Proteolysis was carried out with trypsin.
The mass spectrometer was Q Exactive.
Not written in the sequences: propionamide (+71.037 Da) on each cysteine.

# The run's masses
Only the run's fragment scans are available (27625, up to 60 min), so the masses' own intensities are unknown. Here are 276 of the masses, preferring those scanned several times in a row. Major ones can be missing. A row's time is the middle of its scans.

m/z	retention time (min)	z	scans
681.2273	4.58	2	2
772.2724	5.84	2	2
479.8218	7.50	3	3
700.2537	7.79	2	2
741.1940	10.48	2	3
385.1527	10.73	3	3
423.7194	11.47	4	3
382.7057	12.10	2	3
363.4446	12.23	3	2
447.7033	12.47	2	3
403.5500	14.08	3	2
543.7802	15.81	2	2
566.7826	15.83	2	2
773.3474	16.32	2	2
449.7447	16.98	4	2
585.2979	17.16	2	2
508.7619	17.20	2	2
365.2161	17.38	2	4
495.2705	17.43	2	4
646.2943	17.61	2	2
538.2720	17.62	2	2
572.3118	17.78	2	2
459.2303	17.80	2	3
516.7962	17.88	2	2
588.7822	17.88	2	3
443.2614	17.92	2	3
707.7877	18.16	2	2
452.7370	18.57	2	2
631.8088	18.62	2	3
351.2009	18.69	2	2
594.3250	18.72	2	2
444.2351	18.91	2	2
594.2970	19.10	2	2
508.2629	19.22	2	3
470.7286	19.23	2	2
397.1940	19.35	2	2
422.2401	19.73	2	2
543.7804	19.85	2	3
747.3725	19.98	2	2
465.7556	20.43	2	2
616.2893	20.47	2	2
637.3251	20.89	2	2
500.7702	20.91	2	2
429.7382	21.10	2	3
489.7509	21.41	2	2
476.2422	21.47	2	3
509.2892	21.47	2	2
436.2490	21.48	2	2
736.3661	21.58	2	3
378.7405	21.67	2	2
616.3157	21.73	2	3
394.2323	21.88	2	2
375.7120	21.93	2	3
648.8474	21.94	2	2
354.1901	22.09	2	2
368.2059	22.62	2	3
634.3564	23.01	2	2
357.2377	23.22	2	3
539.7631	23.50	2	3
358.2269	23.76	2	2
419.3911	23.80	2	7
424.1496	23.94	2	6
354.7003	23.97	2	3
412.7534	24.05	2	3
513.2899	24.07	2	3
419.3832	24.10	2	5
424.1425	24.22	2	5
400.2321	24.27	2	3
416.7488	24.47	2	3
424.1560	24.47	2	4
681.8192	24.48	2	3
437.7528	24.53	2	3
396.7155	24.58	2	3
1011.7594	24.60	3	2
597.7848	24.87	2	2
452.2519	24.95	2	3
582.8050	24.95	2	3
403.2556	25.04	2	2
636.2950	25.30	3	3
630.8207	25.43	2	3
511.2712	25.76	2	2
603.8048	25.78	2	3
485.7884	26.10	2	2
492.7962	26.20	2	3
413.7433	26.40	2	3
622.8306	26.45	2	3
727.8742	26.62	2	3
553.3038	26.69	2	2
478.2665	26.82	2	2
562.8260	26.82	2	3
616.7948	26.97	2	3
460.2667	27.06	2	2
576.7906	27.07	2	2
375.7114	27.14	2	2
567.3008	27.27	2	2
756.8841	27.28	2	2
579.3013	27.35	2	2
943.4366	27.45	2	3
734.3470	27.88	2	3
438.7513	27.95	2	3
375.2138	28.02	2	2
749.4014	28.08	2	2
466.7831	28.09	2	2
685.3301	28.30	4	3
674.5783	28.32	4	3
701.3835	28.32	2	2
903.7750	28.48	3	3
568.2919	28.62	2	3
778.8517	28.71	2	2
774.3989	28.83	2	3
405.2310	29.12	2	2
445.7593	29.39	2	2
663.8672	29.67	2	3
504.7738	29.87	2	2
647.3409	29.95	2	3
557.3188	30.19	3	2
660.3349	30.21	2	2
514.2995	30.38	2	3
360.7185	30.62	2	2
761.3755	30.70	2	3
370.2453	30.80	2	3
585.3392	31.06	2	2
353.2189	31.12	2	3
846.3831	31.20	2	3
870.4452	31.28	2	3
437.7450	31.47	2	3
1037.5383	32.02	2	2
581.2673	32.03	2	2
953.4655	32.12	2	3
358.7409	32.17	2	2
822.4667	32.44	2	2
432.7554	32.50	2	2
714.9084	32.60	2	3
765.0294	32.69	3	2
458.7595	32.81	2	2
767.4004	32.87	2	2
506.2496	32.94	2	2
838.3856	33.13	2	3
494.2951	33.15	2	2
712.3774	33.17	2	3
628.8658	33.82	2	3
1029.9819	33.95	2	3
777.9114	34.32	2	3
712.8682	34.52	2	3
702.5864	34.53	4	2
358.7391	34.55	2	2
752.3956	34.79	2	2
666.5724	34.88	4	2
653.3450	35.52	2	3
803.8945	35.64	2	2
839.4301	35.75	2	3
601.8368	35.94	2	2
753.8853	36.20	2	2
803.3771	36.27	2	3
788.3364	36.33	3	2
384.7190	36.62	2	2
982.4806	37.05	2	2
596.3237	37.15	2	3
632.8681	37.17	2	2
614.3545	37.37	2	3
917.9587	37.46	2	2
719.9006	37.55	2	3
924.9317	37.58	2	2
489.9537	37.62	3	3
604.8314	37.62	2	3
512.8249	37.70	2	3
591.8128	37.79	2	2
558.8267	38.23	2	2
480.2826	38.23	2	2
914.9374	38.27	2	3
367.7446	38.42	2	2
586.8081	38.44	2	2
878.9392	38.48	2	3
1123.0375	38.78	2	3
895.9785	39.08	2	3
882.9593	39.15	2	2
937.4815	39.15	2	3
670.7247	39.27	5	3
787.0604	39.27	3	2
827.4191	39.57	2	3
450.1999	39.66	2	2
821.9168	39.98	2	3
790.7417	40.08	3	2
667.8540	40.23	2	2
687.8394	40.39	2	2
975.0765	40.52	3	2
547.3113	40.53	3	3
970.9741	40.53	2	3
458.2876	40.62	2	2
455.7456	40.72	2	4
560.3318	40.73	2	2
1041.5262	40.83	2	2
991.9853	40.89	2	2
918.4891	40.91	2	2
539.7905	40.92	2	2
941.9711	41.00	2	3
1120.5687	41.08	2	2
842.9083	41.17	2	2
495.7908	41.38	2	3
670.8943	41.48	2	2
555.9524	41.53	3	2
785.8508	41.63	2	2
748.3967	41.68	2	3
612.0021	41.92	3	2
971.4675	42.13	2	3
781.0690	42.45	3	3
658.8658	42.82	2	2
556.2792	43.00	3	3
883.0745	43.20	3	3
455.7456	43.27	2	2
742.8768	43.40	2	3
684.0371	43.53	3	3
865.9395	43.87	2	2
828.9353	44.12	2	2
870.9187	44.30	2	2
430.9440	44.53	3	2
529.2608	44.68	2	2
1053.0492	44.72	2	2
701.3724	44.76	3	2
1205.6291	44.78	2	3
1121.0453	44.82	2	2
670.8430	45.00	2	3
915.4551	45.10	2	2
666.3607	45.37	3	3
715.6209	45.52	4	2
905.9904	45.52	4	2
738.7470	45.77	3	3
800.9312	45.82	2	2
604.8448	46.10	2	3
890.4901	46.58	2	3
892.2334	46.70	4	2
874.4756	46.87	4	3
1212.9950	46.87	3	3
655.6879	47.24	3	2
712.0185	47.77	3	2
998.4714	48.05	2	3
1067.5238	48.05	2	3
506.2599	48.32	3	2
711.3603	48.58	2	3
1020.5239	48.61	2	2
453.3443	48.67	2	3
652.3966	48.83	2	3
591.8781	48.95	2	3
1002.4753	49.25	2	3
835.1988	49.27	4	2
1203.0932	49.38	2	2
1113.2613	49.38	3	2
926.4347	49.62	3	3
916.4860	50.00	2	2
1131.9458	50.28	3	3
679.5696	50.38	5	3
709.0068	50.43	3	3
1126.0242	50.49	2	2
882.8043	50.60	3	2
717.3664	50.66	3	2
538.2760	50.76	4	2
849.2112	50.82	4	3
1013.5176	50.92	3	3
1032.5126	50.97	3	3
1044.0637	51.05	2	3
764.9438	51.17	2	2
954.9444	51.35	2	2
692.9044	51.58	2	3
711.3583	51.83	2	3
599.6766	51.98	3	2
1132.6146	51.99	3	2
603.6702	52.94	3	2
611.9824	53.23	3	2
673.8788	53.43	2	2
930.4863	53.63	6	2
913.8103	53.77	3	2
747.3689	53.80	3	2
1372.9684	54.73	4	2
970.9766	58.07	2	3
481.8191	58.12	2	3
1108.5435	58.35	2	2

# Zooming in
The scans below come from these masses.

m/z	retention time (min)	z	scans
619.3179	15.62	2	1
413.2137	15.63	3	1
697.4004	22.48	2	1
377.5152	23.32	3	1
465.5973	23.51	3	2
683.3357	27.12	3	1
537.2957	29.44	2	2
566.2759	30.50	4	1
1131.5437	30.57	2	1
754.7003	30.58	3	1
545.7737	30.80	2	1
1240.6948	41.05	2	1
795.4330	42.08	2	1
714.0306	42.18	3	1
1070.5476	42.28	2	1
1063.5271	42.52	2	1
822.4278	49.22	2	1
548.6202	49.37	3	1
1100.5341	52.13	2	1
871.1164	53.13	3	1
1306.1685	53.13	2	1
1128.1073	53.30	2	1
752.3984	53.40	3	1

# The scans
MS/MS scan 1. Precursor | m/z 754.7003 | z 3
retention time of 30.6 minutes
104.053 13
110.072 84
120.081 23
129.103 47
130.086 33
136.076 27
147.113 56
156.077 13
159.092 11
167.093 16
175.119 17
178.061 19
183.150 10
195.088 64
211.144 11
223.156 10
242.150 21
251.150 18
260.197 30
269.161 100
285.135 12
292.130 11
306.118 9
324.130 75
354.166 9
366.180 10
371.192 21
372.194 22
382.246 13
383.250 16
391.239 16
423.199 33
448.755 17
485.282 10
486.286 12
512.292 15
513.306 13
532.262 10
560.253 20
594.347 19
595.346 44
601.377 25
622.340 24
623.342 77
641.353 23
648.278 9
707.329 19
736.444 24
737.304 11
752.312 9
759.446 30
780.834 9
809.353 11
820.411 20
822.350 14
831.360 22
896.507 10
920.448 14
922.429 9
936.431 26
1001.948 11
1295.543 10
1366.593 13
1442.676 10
Identified fragments: y1 at 147.113, y2 at 260.197, y3 at 391.239, y5 at 601.377, y7 at 759.446, y8 at 896.507, y8++ at 448.755, y13 at 1442.676, y16++ at 920.448, b2 at 195.088, b3 at 324.130, b4 at 423.199, b5 at 560.253, b6 at 707.329, b6++ at 354.166, b7 at 820.411, b11 at 1295.543, b11++ at 648.278, b12 at 1366.593, b14++ at 780.834, b15++ at 831.360, b17++ at 936.431, b18++ at 1001.948, y1-H2O at 129.103, y1-NH3 at 130.086, b3-H2O at 306.118, b15-H2O++ at 822.350, a2 at 167.093, a5 at 532.262, internal-PI-CO at 183.150, internal-PI at 211.144, internal-HF at 285.135, internal-HEV at 366.180, Imm-M at 104.053, Imm-H at 110.072, Imm-F at 120.081
Possible peptides:
1) GHEVHFICADDAHGTPIMLK (99%)

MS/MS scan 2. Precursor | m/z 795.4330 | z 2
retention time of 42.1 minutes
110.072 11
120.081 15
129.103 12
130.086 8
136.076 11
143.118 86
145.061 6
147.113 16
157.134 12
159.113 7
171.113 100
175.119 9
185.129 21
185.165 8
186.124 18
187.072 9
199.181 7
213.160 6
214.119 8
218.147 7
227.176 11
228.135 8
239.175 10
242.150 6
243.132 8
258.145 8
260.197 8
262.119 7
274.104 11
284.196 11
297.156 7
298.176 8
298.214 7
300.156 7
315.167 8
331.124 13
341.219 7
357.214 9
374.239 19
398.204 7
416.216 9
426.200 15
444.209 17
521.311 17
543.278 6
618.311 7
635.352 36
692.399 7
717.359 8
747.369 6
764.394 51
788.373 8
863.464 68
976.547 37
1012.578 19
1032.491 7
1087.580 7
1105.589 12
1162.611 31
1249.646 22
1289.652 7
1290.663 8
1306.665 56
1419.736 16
Identified fragments: y1 at 147.113, y2 at 260.197, y3 at 374.239, y4 at 521.311, y5 at 635.352, y6 at 764.394, y7 at 863.464, y8 at 976.547, y9 at 1105.589, y10 at 1162.611, y11 at 1249.646, y12 at 1306.665, b2 at 171.113, b3 at 284.196, b4 at 341.219, y1-H2O at 129.103, y1-NH3 at 130.086, y3-NH3 at 357.214, y6-NH3 at 747.369, y9-H2O at 1087.580, a2 at 143.118, internal-GS at 145.061, internal-VL-CO at 185.165, internal-GE at 187.072, internal-VL at 213.160, internal-NL at 228.135, internal-EI at 243.132, internal-LGS at 258.145, internal-NF at 262.119, internal-SGE at 274.104, internal-GEI at 300.156, internal-LGSG at 315.167, internal-GSGE at 331.124, Imm-F at 120.081
Possible peptides:
1) AVLGSGEIVENFNLK (99%)

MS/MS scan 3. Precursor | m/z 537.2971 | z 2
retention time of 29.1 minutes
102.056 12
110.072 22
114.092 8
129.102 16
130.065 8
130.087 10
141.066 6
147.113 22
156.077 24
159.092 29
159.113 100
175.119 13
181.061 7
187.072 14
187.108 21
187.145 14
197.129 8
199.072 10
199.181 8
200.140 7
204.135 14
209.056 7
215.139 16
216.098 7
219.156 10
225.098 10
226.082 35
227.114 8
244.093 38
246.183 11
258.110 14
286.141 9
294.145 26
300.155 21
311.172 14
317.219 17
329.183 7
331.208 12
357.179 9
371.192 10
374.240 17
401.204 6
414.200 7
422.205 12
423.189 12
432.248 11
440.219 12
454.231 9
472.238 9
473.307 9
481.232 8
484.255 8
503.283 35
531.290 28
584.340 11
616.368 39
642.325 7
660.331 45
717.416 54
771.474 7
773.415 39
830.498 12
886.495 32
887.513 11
Identified fragments: y1 at 147.113, y2 at 246.183, y3 at 317.219, y4 at 432.248, y5 at 503.283, y6 at 616.368, y7 at 717.416, y8 at 830.498, b2 at 244.093, b3 at 357.179, y1-H2O at 129.102, y1-NH3 at 130.087, b2-H2O at 226.082, b4-H2O at 440.219, a1 at 102.056, a2 at 216.098, a3 at 329.183, internal-ADA at 258.110, internal-DAV at 286.141, internal-LAD at 300.155, internal-LADA at 371.192, internal-TLAD at 401.204
Possible peptides:
1) ENITLADAVK (99%)
Likely also present: SVDGIQVGIGK/2 at m/z 536.80, with b2 at 187.108, y2 at 204.135, y4 at 374.240, b5 at 472.238, y5 at 473.307, y8 at 771.474, y9 at 886.495

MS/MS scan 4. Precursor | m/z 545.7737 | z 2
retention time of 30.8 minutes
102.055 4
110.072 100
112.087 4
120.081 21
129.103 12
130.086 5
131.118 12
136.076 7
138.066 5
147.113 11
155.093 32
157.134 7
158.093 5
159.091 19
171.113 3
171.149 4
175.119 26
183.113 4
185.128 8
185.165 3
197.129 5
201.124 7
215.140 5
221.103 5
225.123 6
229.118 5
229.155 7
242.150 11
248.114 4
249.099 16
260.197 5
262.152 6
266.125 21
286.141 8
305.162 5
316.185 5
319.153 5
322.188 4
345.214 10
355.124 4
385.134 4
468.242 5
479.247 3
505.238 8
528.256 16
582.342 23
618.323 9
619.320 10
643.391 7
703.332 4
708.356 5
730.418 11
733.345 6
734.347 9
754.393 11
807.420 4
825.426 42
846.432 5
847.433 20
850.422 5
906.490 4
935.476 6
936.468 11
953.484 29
Identified fragments: y1 at 175.119, y2 at 322.188, y4 at 582.342, y6 at 754.393, y7 at 825.426, y8 at 953.484, b2 at 266.125, y1-NH3 at 158.093, y2-NH3 at 305.162, y7-H2O at 807.420, y8-H2O at 935.476, y8-NH3 at 936.468, y8-H2O++ at 468.242, b2-H2O at 248.114, b2-NH3 at 249.099, b3-H2O at 319.153, Imm-H at 110.072, Imm-R-NH3 at 112.087, Imm-F at 120.081
Possible peptides:
1) HQAGDFLFR (99%)

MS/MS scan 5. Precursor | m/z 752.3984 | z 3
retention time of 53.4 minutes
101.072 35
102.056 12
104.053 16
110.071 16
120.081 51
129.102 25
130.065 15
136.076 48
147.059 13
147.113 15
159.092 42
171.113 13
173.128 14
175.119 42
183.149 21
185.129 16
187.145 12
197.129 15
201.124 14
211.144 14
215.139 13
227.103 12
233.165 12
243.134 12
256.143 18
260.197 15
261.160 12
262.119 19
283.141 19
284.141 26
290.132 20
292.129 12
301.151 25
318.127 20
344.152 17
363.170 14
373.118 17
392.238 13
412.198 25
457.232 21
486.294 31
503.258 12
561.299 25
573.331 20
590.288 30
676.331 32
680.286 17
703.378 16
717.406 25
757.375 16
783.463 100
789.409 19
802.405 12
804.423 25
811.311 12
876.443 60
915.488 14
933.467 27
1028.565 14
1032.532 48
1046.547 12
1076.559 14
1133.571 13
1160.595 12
Identified fragments: y1 at 147.113, y2 at 260.197, y4 at 486.294, y5 at 573.331, y7 at 783.463, y7++ at 392.238, b3 at 301.151, b7 at 757.375, y1-H2O at 129.102, b3-H2O at 283.141, Imm-E at 102.056
Possible peptides:
1) NSVIDEVIVCDTIPLSPEIK (90%)

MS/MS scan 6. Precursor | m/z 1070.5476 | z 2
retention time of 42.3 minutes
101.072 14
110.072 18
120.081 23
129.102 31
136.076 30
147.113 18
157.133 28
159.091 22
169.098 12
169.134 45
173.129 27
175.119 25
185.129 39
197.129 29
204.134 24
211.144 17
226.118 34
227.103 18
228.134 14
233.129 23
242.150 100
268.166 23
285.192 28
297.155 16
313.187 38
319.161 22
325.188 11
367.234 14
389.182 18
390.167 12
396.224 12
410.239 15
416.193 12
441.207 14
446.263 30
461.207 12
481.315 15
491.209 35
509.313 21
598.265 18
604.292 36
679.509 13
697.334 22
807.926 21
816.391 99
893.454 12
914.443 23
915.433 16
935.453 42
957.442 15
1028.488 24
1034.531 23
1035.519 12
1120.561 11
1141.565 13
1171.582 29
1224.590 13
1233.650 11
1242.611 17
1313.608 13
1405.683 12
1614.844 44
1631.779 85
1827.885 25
Identified fragments: y1 at 147.113, y2 at 204.134, y3 at 319.161, y5 at 491.209, y6 at 604.292, y9 at 935.453, y10 at 1034.531, y11 at 1171.582, y12 at 1242.611, y13 at 1405.683, y15 at 1631.779, y15++ at 816.391, y17 at 1827.885, y17++ at 914.443, b2 at 185.129, b3 at 242.150, b4 at 313.187, b5 at 410.239, b6 at 509.313, y1-H2O at 129.102, y12-H2O at 1224.590, a2 at 157.133, a4 at 285.192, a6 at 481.315, internal-AP at 169.098, internal-PV-CO at 169.134, internal-PV at 197.129, internal-GAP at 226.118, internal-PE at 227.103, internal-APV at 268.166, internal-GAPV at 325.188, internal-PEY at 390.167, internal-PEYA at 461.207, internal-PEYAH at 598.265, internal-PEYAHV at 697.334, Imm-H at 110.072, Imm-Y at 136.076
Possible peptides:
1) ALGAPVPEYAHVSMILGDDGK (99%)

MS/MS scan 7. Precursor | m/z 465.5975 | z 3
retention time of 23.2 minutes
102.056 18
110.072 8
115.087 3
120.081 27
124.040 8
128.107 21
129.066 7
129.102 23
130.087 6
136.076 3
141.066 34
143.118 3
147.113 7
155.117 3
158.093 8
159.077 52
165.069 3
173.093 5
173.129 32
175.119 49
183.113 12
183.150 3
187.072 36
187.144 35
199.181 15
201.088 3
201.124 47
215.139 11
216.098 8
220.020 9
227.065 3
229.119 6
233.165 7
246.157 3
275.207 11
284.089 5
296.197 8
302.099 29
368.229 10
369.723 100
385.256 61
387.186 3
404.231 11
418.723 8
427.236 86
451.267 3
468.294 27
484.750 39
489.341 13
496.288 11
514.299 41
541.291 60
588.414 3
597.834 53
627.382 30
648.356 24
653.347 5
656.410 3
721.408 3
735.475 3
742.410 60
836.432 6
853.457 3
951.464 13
Identified fragments: y1 at 175.119, y4 at 468.294, y7++ at 369.723, y8 at 853.457, y8++ at 427.236, y9++ at 484.750, y10++ at 541.291, y11++ at 597.834, y12++ at 648.356, b2 at 201.124, y1-NH3 at 158.093, y4-NH3 at 451.267, y7-NH3 at 721.408, y8-NH3 at 836.432, y8-NH3++ at 418.723, y9-NH3 at 951.464, b2-H2O at 183.113, b3-H2O at 296.197, a2 at 173.129, internal-TI-CO at 187.144, internal-TI at 215.139, internal-ID at 229.119
Possible peptides:
1) VTIIDN[Deamidated]GGRPPVR (99%)

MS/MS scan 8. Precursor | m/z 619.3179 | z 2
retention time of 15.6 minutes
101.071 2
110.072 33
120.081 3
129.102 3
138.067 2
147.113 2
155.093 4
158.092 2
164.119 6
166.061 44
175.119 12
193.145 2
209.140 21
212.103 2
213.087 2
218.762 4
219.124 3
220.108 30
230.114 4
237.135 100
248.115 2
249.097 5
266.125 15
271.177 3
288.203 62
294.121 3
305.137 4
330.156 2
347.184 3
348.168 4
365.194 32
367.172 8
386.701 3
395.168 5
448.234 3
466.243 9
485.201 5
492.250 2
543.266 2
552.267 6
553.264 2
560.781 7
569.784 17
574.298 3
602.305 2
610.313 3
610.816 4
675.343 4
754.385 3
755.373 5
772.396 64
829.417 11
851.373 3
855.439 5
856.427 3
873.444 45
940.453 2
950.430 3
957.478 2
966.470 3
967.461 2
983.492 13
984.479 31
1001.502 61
Identified fragments: y1 at 175.119, y2 at 288.203, y5 at 574.298, y6 at 675.343, y7 at 772.396, y7++ at 386.701, y8 at 873.444, y9 at 1001.502, y10++ at 569.784, b2 at 237.135, b3 at 365.194, b4 at 466.243, b9 at 950.430, y1-NH3 at 158.092, y2-NH3 at 271.177, y7-H2O at 754.385, y7-NH3 at 755.373, y8-H2O at 855.439, y9-H2O at 983.492, y9-NH3 at 984.479, y9-H2O++ at 492.250, y10-H2O++ at 560.781, b2-H2O at 219.124, b3-H2O at 347.184, b3-NH3 at 348.168, b4-H2O at 448.234, a2 at 209.140, parent-H2O++ at 610.313, internal-QT-H2O at 212.103, internal-QT at 230.114, internal-HQ at 266.125, internal-HQT at 367.172, internal-PTGND at 485.201, Imm-Q at 101.071, Imm-H at 110.072, parent-H2O++ M+1 at 610.816
Possible peptides:
1) VHQTPTGNDLR (99%)

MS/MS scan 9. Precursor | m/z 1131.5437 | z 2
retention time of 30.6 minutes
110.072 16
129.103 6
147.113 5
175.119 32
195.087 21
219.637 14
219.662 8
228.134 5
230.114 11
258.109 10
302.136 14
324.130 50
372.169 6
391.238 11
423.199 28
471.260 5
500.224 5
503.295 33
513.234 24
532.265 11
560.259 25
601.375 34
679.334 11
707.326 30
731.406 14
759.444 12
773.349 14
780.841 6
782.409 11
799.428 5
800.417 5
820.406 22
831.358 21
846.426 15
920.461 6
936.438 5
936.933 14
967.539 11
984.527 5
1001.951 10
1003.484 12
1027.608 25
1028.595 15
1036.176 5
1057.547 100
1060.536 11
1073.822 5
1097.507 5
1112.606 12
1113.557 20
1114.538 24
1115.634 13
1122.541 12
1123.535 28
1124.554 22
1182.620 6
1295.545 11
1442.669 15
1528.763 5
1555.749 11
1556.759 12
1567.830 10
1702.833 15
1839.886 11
The same neutral mass as scan 1, at another charge and at about the same time. Shared peaks include that scan's b15++, b17++, b18++, y1, y3, y5, y7 and y13.
Identified fragments: y1 at 147.113, y3 at 391.238, y5 at 601.375, y7 at 759.444, y9 at 967.539, y13 at 1442.669, y14 at 1555.749, y15 at 1702.833, y16 at 1839.886, b2 at 195.087, b3 at 324.130, b4 at 423.199, b5 at 560.259, b6 at 707.326, b7 at 820.406, b11 at 1295.545, b14++ at 780.841, b15++ at 831.358, b17++ at 936.438, b18++ at 1001.951, y1-H2O at 129.103, a5 at 532.265, a6 at 679.334, parent-H2O++ at 1122.541, Imm-H at 110.072, y14 M+1 at 1556.759
Possible peptides:
1) GHEVHFICADDAHGTPIMLK (99%)

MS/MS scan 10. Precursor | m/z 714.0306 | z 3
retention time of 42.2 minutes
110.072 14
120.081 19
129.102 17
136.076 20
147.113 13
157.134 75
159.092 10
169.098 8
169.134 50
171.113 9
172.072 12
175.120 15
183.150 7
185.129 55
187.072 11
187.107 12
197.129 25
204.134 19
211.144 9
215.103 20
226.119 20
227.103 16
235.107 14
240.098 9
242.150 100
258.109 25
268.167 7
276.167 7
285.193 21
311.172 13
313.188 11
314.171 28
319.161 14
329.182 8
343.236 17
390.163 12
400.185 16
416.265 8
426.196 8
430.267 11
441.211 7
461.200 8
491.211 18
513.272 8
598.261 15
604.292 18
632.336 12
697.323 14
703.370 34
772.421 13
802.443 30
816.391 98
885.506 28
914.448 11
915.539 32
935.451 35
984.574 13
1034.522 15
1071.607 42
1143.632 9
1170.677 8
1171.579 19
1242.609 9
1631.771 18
Same neutral mass as scan 6, at another charge and at about the same time. Shared peaks include that scan's y6, y9, y10, y11, y12, y15, y15++ and y17++.
Identified fragments: y1 at 147.113, y2 at 204.134, y3 at 319.161, y5 at 491.211, y6 at 604.292, y9 at 935.451, y10 at 1034.522, y11 at 1171.579, y12 at 1242.609, y15 at 1631.771, y15++ at 816.391, y17++ at 914.448, b2 at 185.129, b3 at 242.150, b4 at 313.188, y1-H2O at 129.102, y2-NH3 at 187.107, a2 at 157.134, a4 at 285.193, internal-AP at 169.098, internal-PV-CO at 169.134, internal-LG at 171.113, internal-PV at 197.129, internal-GAP at 226.119, internal-PE at 227.103, internal-YA at 235.107, internal-APV at 268.167, internal-PEY at 390.163, internal-PEYA at 461.200, internal-PEYAH at 598.261, Imm-H at 110.072, Imm-Y at 136.076
Possible peptides:
1) ALGAPVPEYAHVSMILGDDGK (99%)
Likely also present: GNLDILVATDVAAR/2 at m/z 714.40, with b2 at 172.072, y1 at 175.120, b4 at 400.185, y4 at 416.265, y6 at 632.336, y7 at 703.370, y8 at 802.443, y11 at 1143.632

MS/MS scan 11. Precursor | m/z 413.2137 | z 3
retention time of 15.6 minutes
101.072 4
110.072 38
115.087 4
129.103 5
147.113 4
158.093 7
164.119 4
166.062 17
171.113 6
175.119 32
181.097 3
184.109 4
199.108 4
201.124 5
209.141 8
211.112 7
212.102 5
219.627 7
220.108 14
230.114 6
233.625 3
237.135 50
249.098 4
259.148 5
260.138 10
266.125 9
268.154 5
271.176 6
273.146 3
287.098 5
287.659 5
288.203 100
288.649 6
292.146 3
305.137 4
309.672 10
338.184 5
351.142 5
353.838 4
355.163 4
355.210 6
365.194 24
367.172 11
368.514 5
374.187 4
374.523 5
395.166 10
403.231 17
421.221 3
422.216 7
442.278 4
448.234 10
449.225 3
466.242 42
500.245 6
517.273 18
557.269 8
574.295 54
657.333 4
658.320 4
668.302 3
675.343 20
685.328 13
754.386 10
The same neutral mass as scan 8, in a different charge state and at about the same time. Recurring here: that scan's b2, b3, b4, y1, y2, y5 and y6.
Identified fragments: y1 at 175.119, y2 at 288.203, y3 at 403.231, y4 at 517.273, y5 at 574.295, y6 at 675.343, b2 at 237.135, b3 at 365.194, b4 at 466.242, b4++ at 233.625, y1-NH3 at 158.093, y2-NH3 at 271.176, y4-NH3 at 500.245, y5-NH3 at 557.269, y6-H2O at 657.333, y6-NH3 at 658.320, y7-H2O at 754.386, b4-H2O at 448.234, b5-H2O++ at 273.146, a2 at 209.141, internal-TP-CO at 171.113, internal-TP-H2O at 181.097, internal-TP at 199.108, internal-QT-H2O at 212.102, internal-QT at 230.114, internal-HQ at 266.125, internal-GND at 287.098, internal-HQT at 367.172, Imm-Q at 101.072, Imm-H at 110.072
Possible peptides:
1) VHQTPTGNDLR (99%)

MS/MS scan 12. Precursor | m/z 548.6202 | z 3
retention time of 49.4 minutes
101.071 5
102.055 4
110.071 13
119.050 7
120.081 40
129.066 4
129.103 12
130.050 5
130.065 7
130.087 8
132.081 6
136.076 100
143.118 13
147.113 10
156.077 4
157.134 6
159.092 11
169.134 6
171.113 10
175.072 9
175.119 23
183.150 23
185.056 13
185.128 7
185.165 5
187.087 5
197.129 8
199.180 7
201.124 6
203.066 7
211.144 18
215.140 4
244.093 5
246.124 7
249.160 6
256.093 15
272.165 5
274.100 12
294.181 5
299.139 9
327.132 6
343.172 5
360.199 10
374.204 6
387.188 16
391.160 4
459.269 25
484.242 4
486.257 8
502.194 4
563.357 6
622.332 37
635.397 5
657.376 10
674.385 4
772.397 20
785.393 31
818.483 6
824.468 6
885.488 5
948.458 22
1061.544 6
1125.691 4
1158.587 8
Identified fragments: y1 at 175.119, y3 at 360.199, y4 at 459.269, y5 at 622.332, y6 at 785.393, y7 at 948.458, y8 at 1061.544, y9 at 1158.587, b2 at 203.066, b3 at 274.100, b4 at 387.188, b5 at 486.257, y3-NH3 at 343.172, b2-H2O at 185.056, b3-H2O at 256.093, a2 at 175.072, internal-AI-CO at 157.134, internal-VP-CO at 169.134, internal-PL-CO at 183.150, internal-AI at 185.128, internal-VP at 197.129, internal-PL at 211.144, internal-YY-CO at 299.139, internal-YY at 327.132, Imm-Y at 136.076
Possible peptides:
1) DSAIVPLYYYVNAR (99%)

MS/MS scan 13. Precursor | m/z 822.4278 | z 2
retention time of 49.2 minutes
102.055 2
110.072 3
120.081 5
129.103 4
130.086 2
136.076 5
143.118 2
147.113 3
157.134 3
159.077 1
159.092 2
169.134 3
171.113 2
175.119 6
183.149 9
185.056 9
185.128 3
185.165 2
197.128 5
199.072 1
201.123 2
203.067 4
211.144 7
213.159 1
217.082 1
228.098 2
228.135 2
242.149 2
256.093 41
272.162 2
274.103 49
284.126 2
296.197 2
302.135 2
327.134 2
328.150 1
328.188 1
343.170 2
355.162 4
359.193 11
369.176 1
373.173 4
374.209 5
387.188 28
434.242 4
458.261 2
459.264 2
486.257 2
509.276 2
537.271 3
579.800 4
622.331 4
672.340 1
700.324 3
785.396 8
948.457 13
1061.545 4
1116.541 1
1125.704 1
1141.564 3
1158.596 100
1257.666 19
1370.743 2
The same neutral mass as scan 12, at another charge and at about the same time. Shared peaks include scan 12's b5, y1, y4, y5, y6, y7, y8 and y9.
Identified fragments: y1 at 175.119, y4 at 459.264, y5 at 622.331, y6 at 785.396, y7 at 948.457, y8 at 1061.545, y9 at 1158.596, y9++ at 579.800, y10 at 1257.666, y11 at 1370.743, b2 at 203.067, b3 at 274.103, b4 at 387.188, b5 at 486.257, y3-NH3 at 343.170, y9-NH3 at 1141.564, b2-H2O at 185.056, b3-H2O at 256.093, b4-H2O at 369.176, a4 at 359.193, a5 at 458.261, internal-AI-CO at 157.134, internal-SA at 159.077, internal-VP-CO at 169.134, internal-PL-CO at 183.149, internal-AI at 185.128, internal-IV-CO at 185.165, internal-VP at 197.128, internal-PL at 211.144, internal-IV at 213.159, internal-SAI at 272.162, internal-YY at 327.134, internal-PLY at 374.209, internal-PLYY at 537.271, Imm-Y at 136.076
Possible peptides:
1) DSAIVPLYYYVNAR (99%)

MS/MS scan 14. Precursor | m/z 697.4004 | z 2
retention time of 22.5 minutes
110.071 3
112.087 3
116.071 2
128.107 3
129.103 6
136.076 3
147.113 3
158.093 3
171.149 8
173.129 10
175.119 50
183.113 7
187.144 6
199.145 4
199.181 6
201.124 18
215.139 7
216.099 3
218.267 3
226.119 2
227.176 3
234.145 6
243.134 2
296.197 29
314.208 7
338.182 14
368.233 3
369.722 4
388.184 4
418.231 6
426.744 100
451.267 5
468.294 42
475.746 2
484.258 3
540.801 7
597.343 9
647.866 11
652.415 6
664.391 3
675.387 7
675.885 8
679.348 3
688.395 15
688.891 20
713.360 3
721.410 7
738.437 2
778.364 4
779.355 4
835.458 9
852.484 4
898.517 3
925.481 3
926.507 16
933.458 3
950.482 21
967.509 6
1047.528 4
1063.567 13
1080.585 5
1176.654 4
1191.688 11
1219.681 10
Relative to scan 7, the neutral mass is about 0.98 Da lighter. Shared peaks include that scan's b2, y1, y4 and y7++. Shifted by that mass, divided by the ion's charge: that scan's y8 to 852.484, y8++ to 426.744, y9++ to 484.258, y10++ to 540.801, y11++ to 597.343.
Identified fragments: y1 at 175.119, y4 at 468.294, y7 at 738.437, y7++ at 369.722, y8 at 852.484, y8++ at 426.744, y9 at 967.509, y9++ at 484.258, y10 at 1080.585, y10++ at 540.801, y11++ at 597.343, y12++ at 647.866, b2 at 201.124, b3 at 314.208, b9 at 926.507, b12 at 1219.681, y1-NH3 at 158.093, y4-NH3 at 451.267, y6-NH3 at 664.391, y7-NH3 at 721.410, y8-NH3 at 835.458, y8-NH3++ at 418.231, y9-NH3 at 950.482, y9-NH3++ at 475.746, y10-NH3 at 1063.567, y11-NH3 at 1176.654, b2-H2O at 183.113, b3-H2O at 296.197, a2 at 173.129, a9 at 898.517, a12 at 1191.688, parent-H2O++ at 688.395, parent-NH3++ at 688.891, internal-TI-CO at 187.144, internal-II-CO at 199.181, internal-TI at 215.139, internal-II at 227.176, Imm-R-NH3 at 112.087
Possible peptides:
1) VTIIDNGGRPPVR (99%)

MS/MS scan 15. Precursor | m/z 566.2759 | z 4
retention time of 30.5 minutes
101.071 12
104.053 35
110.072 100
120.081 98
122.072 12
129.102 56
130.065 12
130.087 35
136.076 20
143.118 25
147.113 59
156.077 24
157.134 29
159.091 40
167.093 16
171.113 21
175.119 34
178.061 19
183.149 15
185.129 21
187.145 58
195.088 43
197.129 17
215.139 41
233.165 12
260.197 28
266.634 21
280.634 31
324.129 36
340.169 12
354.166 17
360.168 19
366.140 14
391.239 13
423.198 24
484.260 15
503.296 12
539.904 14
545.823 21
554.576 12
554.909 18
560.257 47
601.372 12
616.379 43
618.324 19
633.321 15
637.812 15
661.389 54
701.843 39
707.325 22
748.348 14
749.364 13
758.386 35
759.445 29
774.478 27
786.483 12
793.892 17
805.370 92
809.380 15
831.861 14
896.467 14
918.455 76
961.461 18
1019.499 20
Same neutral mass as scan 9, at another charge and at about the same time. Shared peaks include that scan's b3, b4, b5, b6, y1, y3, y5 and y7.
Identified fragments: y1 at 147.113, y2 at 260.197, y3 at 391.239, y5 at 601.372, y7 at 759.445, b2 at 195.088, b3 at 324.129, b4 at 423.198, b5 at 560.257, b5++ at 280.634, b6 at 707.325, b6++ at 354.166, b15+++ at 554.576, y1-H2O at 129.102, y1-NH3 at 130.087, y17-NH3++ at 961.461, a2 at 167.093, Imm-M at 104.053, Imm-H at 110.072, Imm-F at 120.081, b15+++ M+1 at 554.909
Possible peptides:
1) GHEVHFICADDAHGTPIMLK (99%)

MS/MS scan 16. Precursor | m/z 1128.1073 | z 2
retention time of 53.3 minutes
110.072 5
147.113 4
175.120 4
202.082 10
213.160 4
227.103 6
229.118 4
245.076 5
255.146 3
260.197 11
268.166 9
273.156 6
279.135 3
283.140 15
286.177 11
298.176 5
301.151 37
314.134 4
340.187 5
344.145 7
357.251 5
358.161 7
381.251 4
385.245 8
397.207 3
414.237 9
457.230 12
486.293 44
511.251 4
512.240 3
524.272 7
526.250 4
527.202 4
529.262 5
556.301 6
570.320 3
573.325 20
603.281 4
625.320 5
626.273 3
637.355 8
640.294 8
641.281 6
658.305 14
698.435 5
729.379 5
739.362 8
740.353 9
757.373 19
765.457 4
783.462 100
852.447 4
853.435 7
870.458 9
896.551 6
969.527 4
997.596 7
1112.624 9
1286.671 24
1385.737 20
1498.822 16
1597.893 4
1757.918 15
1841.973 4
Same neutral mass as scan 5, at another charge and at about the same time. Recurring here: scan 5's b3, b7, y1, y2, y4, y5 and y7.
Identified fragments: y1 at 147.113, y2 at 260.197, y4 at 486.293, y5 at 573.325, y7 at 783.462, y8 at 896.551, y9 at 997.596, y10 at 1112.624, y11 at 1286.671, y12 at 1385.737, y13 at 1498.822, y14 at 1597.893, y16 at 1841.973, b2 at 202.082, b3 at 301.151, b4 at 414.237, b5 at 529.262, b6 at 658.305, b7 at 757.373, b8 at 870.458, b9 at 969.527, y5-NH3 at 556.301, y7-H2O at 765.457, b3-H2O at 283.140, b4-NH3 at 397.207, b5-H2O at 511.251, b5-NH3 at 512.240, b6-H2O at 640.294, b6-NH3 at 641.281, b7-H2O at 739.362, b7-NH3 at 740.353, b8-H2O at 852.447, b8-NH3 at 853.435, a3 at 273.156, a7 at 729.379, internal-VI at 213.160, internal-PE at 227.103, internal-ID at 229.118, internal-DE at 245.076, internal-PLS at 298.176, internal-SPE at 314.134, internal-PEI at 340.187, internal-DEV at 344.145, internal-IDE at 358.161, internal-VIDE at 457.230, internal-PLSPE at 524.272, internal-PLSPEI at 637.355
Possible peptides:
1) NSVIDEVIVCDTIPLSPEIK (90%)

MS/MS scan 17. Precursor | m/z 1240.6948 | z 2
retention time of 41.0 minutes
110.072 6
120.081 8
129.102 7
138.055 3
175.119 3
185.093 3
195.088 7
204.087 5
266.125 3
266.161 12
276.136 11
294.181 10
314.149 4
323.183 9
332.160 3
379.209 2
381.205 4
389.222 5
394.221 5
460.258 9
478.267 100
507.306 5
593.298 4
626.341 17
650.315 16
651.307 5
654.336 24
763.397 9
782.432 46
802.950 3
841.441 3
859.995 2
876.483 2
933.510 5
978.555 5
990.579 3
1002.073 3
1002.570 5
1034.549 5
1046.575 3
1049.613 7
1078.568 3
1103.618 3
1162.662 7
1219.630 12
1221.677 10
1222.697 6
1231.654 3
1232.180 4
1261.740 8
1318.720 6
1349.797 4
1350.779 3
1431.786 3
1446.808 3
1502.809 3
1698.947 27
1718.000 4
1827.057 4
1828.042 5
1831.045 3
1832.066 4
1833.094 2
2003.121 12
Identified fragments: y2 at 294.181, y4 at 478.267, y5 at 593.298, y6 at 650.315, y7 at 763.397, y8 at 876.483, y9 at 933.510, y10 at 1034.549, y13 at 1219.630, y14 at 1318.720, y15 at 1431.786, y16 at 1502.809, y18 at 1698.947, y19 at 1827.057, y22++ at 1046.575, b2 at 276.136, b3 at 389.222, b4 at 460.258, b6 at 654.336, b7 at 782.432, b9 at 978.555, b11 at 1162.662, b12 at 1261.740, b15 at 1446.808, b17++ at 802.950, b18 at 1718.000, b19 at 1831.045, b21 at 2003.121, b21++ at 1002.073, y1-H2O at 129.102, a6 at 626.341, parent-NH3++ at 1232.180, internal-PS at 185.093, internal-GH at 195.088, internal-AGH at 266.125, internal-HK at 266.161, internal-PSF-H2O at 314.149, internal-GHK at 323.183, internal-PSF at 332.160, internal-LAGH at 379.209, internal-AGHK at 394.221, Imm-H at 110.072, Imm-F at 120.081, b21++ M+1 at 1002.570
Possible peptides:
1) FQLAGHKPVALVGGATGLIGDPSFK (99%)

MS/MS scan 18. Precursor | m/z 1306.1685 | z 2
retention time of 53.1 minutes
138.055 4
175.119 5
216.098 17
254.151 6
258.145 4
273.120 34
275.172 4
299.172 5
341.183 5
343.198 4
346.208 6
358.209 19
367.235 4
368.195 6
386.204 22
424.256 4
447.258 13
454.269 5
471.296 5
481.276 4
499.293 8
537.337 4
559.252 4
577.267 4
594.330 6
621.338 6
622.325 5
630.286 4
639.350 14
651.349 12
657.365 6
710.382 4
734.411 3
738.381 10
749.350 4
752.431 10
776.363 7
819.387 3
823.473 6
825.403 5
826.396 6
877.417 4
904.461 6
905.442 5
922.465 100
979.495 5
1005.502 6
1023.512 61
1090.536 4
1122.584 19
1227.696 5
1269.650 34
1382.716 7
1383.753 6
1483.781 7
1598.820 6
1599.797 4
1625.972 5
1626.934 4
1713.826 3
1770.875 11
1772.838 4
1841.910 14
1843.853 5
Identified fragments: y2 at 275.172, y3 at 346.208, y4 at 447.258, y5 at 594.330, y6 at 651.349, y7 at 738.381, y8 at 825.403, y9 at 922.465, y10 at 1023.512, y11 at 1122.584, y12 at 1269.650, y13 at 1382.716, y14 at 1483.781, y15 at 1598.820, y16 at 1713.826, y17 at 1770.875, y18 at 1841.910, b2 at 216.098, b3 at 273.120, b4 at 386.204, b5 at 499.293, b7 at 657.365, y2-NH3 at 258.145, y9-H2O at 904.461, y9-NH3 at 905.442, y10-H2O at 1005.502, y17-NH3++ at 877.417, b4-H2O at 368.195, b5-H2O at 481.276, b7-H2O at 639.350, b8-H2O at 752.431, b9-H2O at 823.473, a4 at 358.209, a5 at 471.296, internal-QGI at 299.172, internal-GTIA at 343.198, internal-PSSGFT at 577.267
Possible peptides:
1) SQGILGTIAGDDTIFVTPSSGFTAQK (99%)

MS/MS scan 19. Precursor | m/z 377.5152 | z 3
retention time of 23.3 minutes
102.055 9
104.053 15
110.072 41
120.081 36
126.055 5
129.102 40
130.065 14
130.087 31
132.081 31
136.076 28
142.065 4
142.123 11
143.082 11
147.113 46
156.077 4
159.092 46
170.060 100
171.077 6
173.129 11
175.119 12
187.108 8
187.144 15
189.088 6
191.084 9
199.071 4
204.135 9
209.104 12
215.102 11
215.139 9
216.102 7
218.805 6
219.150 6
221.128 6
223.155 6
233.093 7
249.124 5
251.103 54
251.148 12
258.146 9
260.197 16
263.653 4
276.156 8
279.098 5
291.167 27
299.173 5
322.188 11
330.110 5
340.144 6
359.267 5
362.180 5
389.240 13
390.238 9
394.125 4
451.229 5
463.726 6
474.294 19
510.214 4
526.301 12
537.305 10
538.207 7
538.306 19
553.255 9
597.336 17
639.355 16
Identified fragments: y1 at 147.113, y2 at 276.156, y3 at 389.240, y4 at 526.301, y4++ at 263.653, y5 at 597.336, y5++ at 299.173, y1-H2O at 129.102, y1-NH3 at 130.087, y2-H2O at 258.146, y8-H2O++ at 463.726, internal-AHL at 322.188, internal-MAH at 340.144, internal-AHLE at 451.229, Imm-E at 102.055, Imm-M at 104.053, Imm-H at 110.072, Imm-W at 159.092
Possible peptides:
1) WESMAHLEK (99%)

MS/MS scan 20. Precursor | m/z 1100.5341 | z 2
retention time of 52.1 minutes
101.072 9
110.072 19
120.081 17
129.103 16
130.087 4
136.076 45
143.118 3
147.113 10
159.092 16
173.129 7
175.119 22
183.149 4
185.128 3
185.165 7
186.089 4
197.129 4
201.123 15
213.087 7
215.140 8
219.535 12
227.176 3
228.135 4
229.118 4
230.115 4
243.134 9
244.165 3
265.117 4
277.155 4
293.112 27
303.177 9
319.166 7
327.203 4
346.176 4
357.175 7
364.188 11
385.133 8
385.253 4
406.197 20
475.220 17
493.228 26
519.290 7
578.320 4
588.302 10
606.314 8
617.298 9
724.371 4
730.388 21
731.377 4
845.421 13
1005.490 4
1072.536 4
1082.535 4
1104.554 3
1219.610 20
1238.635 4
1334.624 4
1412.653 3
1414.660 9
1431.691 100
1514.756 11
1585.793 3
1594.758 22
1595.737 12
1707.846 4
Identified fragments: y1 at 175.119, y2 at 303.177, y5 at 617.298, y6 at 730.388, y7 at 845.421, y9 at 1072.536, y10 at 1219.610, y11 at 1334.624, y12 at 1431.691, y13 at 1594.758, y14 at 1707.846, b2 at 201.123, b3 at 364.188, b4 at 493.228, b5 at 606.314, y12-NH3 at 1414.660, b3-H2O at 346.176, b4-H2O at 475.220, b5-H2O at 588.302, a2 at 173.129, a5 at 578.320, internal-NA at 186.089, internal-PD at 213.087, internal-EL-CO at 215.140, internal-NI at 228.135, internal-ID at 229.118, internal-EL at 243.134, internal-YE-CO at 265.117, internal-LY at 277.155, internal-YE at 293.112, internal-LYE at 406.197, Imm-Q at 101.072, Imm-F at 120.081, Imm-Y at 136.076
Possible peptides:
1) SLYELYPDFNIDINAEQR (99%)

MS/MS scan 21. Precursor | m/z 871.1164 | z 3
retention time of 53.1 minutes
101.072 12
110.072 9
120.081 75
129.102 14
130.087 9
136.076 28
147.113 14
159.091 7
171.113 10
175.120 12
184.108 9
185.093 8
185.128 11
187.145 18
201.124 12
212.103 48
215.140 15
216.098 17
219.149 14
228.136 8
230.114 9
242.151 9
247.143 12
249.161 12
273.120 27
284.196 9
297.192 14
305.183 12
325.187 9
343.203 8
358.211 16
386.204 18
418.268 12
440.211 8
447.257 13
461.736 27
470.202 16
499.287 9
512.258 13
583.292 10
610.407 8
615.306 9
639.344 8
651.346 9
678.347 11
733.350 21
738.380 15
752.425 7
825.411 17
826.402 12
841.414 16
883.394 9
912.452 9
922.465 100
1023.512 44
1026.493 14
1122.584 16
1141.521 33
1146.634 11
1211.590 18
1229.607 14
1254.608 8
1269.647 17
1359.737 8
The same neutral mass as scan 18, in a different charge state and at about the same time. Shared peaks include that scan's y4, y6, y7, y8, y9, y10, y11 and y12.
Identified fragments: y1 at 147.113, y4 at 447.257, y6 at 651.346, y7 at 738.380, y8 at 825.411, y9 at 922.465, y9++ at 461.736, y10 at 1023.512, y10++ at 512.258, y11 at 1122.584, y12 at 1269.647, b2 at 216.098, b3 at 273.120, b4 at 386.204, b5 at 499.287, b13 at 1229.607, y1-H2O at 129.102, y1-NH3 at 130.087, y18-H2O++ at 912.452, b7-H2O at 639.344, b8-H2O at 752.425, b13-H2O at 1211.590, a4 at 358.211, internal-GI at 171.113, internal-PS at 185.093, internal-IA at 185.128, internal-TI-CO at 187.145, internal-VT at 201.124, internal-TI at 215.140, internal-FV-CO at 219.149, internal-IAG at 242.151, internal-FV at 247.143, internal-GIL at 284.196, Imm-Q at 101.072, Imm-F at 120.081
Possible peptides:
1) SQGILGTIAGDDTIFVTPSSGFTAQK (99%)

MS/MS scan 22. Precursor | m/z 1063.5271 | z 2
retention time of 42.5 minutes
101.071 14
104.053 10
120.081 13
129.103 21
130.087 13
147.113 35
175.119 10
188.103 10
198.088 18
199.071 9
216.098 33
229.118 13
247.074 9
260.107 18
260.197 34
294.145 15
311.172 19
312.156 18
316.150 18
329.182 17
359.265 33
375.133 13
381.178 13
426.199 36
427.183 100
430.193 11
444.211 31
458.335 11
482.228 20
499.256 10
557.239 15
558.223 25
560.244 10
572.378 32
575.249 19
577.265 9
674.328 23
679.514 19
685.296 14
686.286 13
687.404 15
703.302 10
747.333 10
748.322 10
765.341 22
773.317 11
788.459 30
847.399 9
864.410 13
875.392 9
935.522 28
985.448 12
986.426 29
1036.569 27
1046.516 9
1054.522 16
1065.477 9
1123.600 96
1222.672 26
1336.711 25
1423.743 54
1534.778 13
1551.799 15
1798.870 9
Identified fragments: y1 at 147.113, y2 at 260.197, y3 at 359.265, y4 at 458.335, y5 at 572.378, y6 at 687.404, y7 at 788.459, y8 at 935.522, y9 at 1036.569, y10 at 1123.600, y11 at 1222.672, y12 at 1336.711, y13 at 1423.743, y14 at 1551.799, b2 at 216.098, b3 at 329.182, b4 at 444.211, b5 at 575.249, b6 at 703.302, y1-H2O at 129.103, y1-NH3 at 130.087, y14-NH3 at 1534.778, b2-H2O at 198.088, b2-NH3 at 199.071, b3-H2O at 311.172, b3-NH3 at 312.156, b4-H2O at 426.199, b4-NH3 at 427.183, b5-H2O at 557.239, b5-NH3 at 558.223, b6-H2O at 685.296, b6-NH3 at 686.286, b7-NH3 at 773.317, b9-H2O at 985.448, b9-NH3 at 986.426, a1 at 101.071, a2 at 188.103, parent-H2O++ at 1054.522, internal-LD at 229.118, internal-DM at 247.074, internal-MQ at 260.107, internal-SLD at 316.150, internal-DMQ at 375.133, internal-TDNV at 430.193, Imm-M at 104.053, Imm-F at 120.081
Possible peptides:
1) QSLDMQSNVSTFTDNVVIK (99%)

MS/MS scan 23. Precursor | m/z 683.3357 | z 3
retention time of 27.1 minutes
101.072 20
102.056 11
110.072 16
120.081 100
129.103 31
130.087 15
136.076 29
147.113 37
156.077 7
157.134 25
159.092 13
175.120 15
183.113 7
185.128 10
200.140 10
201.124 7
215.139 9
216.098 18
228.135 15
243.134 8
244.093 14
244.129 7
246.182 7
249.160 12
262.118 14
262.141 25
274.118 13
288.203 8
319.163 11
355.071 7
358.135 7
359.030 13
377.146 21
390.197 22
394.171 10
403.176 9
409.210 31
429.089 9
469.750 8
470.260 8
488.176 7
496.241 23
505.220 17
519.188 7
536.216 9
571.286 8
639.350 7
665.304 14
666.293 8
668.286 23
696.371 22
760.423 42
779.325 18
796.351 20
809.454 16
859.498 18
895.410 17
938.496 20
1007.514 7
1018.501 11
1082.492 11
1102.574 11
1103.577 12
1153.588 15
Identified fragments: y1 at 147.113, y2 at 262.141, y3 at 319.163, y4 at 390.197, y5 at 505.220, y6 at 668.286, y7 at 796.351, y8 at 895.410, b2 at 185.128, b6 at 696.371, b7 at 809.454, b8 at 938.496, b8++ at 469.750, b10 at 1153.588, y1-H2O at 129.103, y1-NH3 at 130.087, y2-H2O at 244.129, y7-NH3 at 779.325, b9-H2O at 1007.514, a2 at 157.134, internal-DAG at 244.093, Imm-Q at 101.072, Imm-E at 102.056, Imm-Y at 136.076
Possible peptides:
1) AIERPEIESQVQYDAGDK (99%)

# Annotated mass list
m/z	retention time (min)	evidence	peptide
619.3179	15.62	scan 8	VHQTPTGNDLR
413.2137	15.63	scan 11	VHQTPTGNDLR
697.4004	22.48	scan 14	VTIIDNGGRPPVR
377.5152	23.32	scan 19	WESMAHLEK
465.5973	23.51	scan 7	VTIIDN[Deamidated]GGRPPVR
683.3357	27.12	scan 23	AIERPEIESQVQYDAGDK
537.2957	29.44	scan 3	ENITLADAVK
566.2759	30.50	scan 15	GHEVHFICADDAHGTPIMLK
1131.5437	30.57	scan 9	GHEVHFICADDAHGTPIMLK
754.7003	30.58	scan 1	GHEVHFICADDAHGTPIMLK
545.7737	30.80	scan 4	HQAGDFLFR
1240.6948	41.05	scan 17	FQLAGHKPVALVGGATGLIGDPSFK
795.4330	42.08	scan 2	AVLGSGEIVENFNLK
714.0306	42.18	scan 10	ALGAPVPEYAHVSMILGDDGK
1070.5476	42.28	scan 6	ALGAPVPEYAHVSMILGDDGK
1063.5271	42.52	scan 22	QSLDMQSNVSTFTDNVVIK
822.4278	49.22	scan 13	DSAIVPLYYYVNAR
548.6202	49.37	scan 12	DSAIVPLYYYVNAR
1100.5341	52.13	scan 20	SLYELYPDFNIDINAEQR
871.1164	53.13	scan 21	SQGILGTIAGDDTIFVTPSSGFTAQK
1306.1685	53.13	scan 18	SQGILGTIAGDDTIFVTPSSGFTAQK
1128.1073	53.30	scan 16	NSVIDEVIVCDTIPLSPEIK
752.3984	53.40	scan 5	NSVIDEVIVCDTIPLSPEIK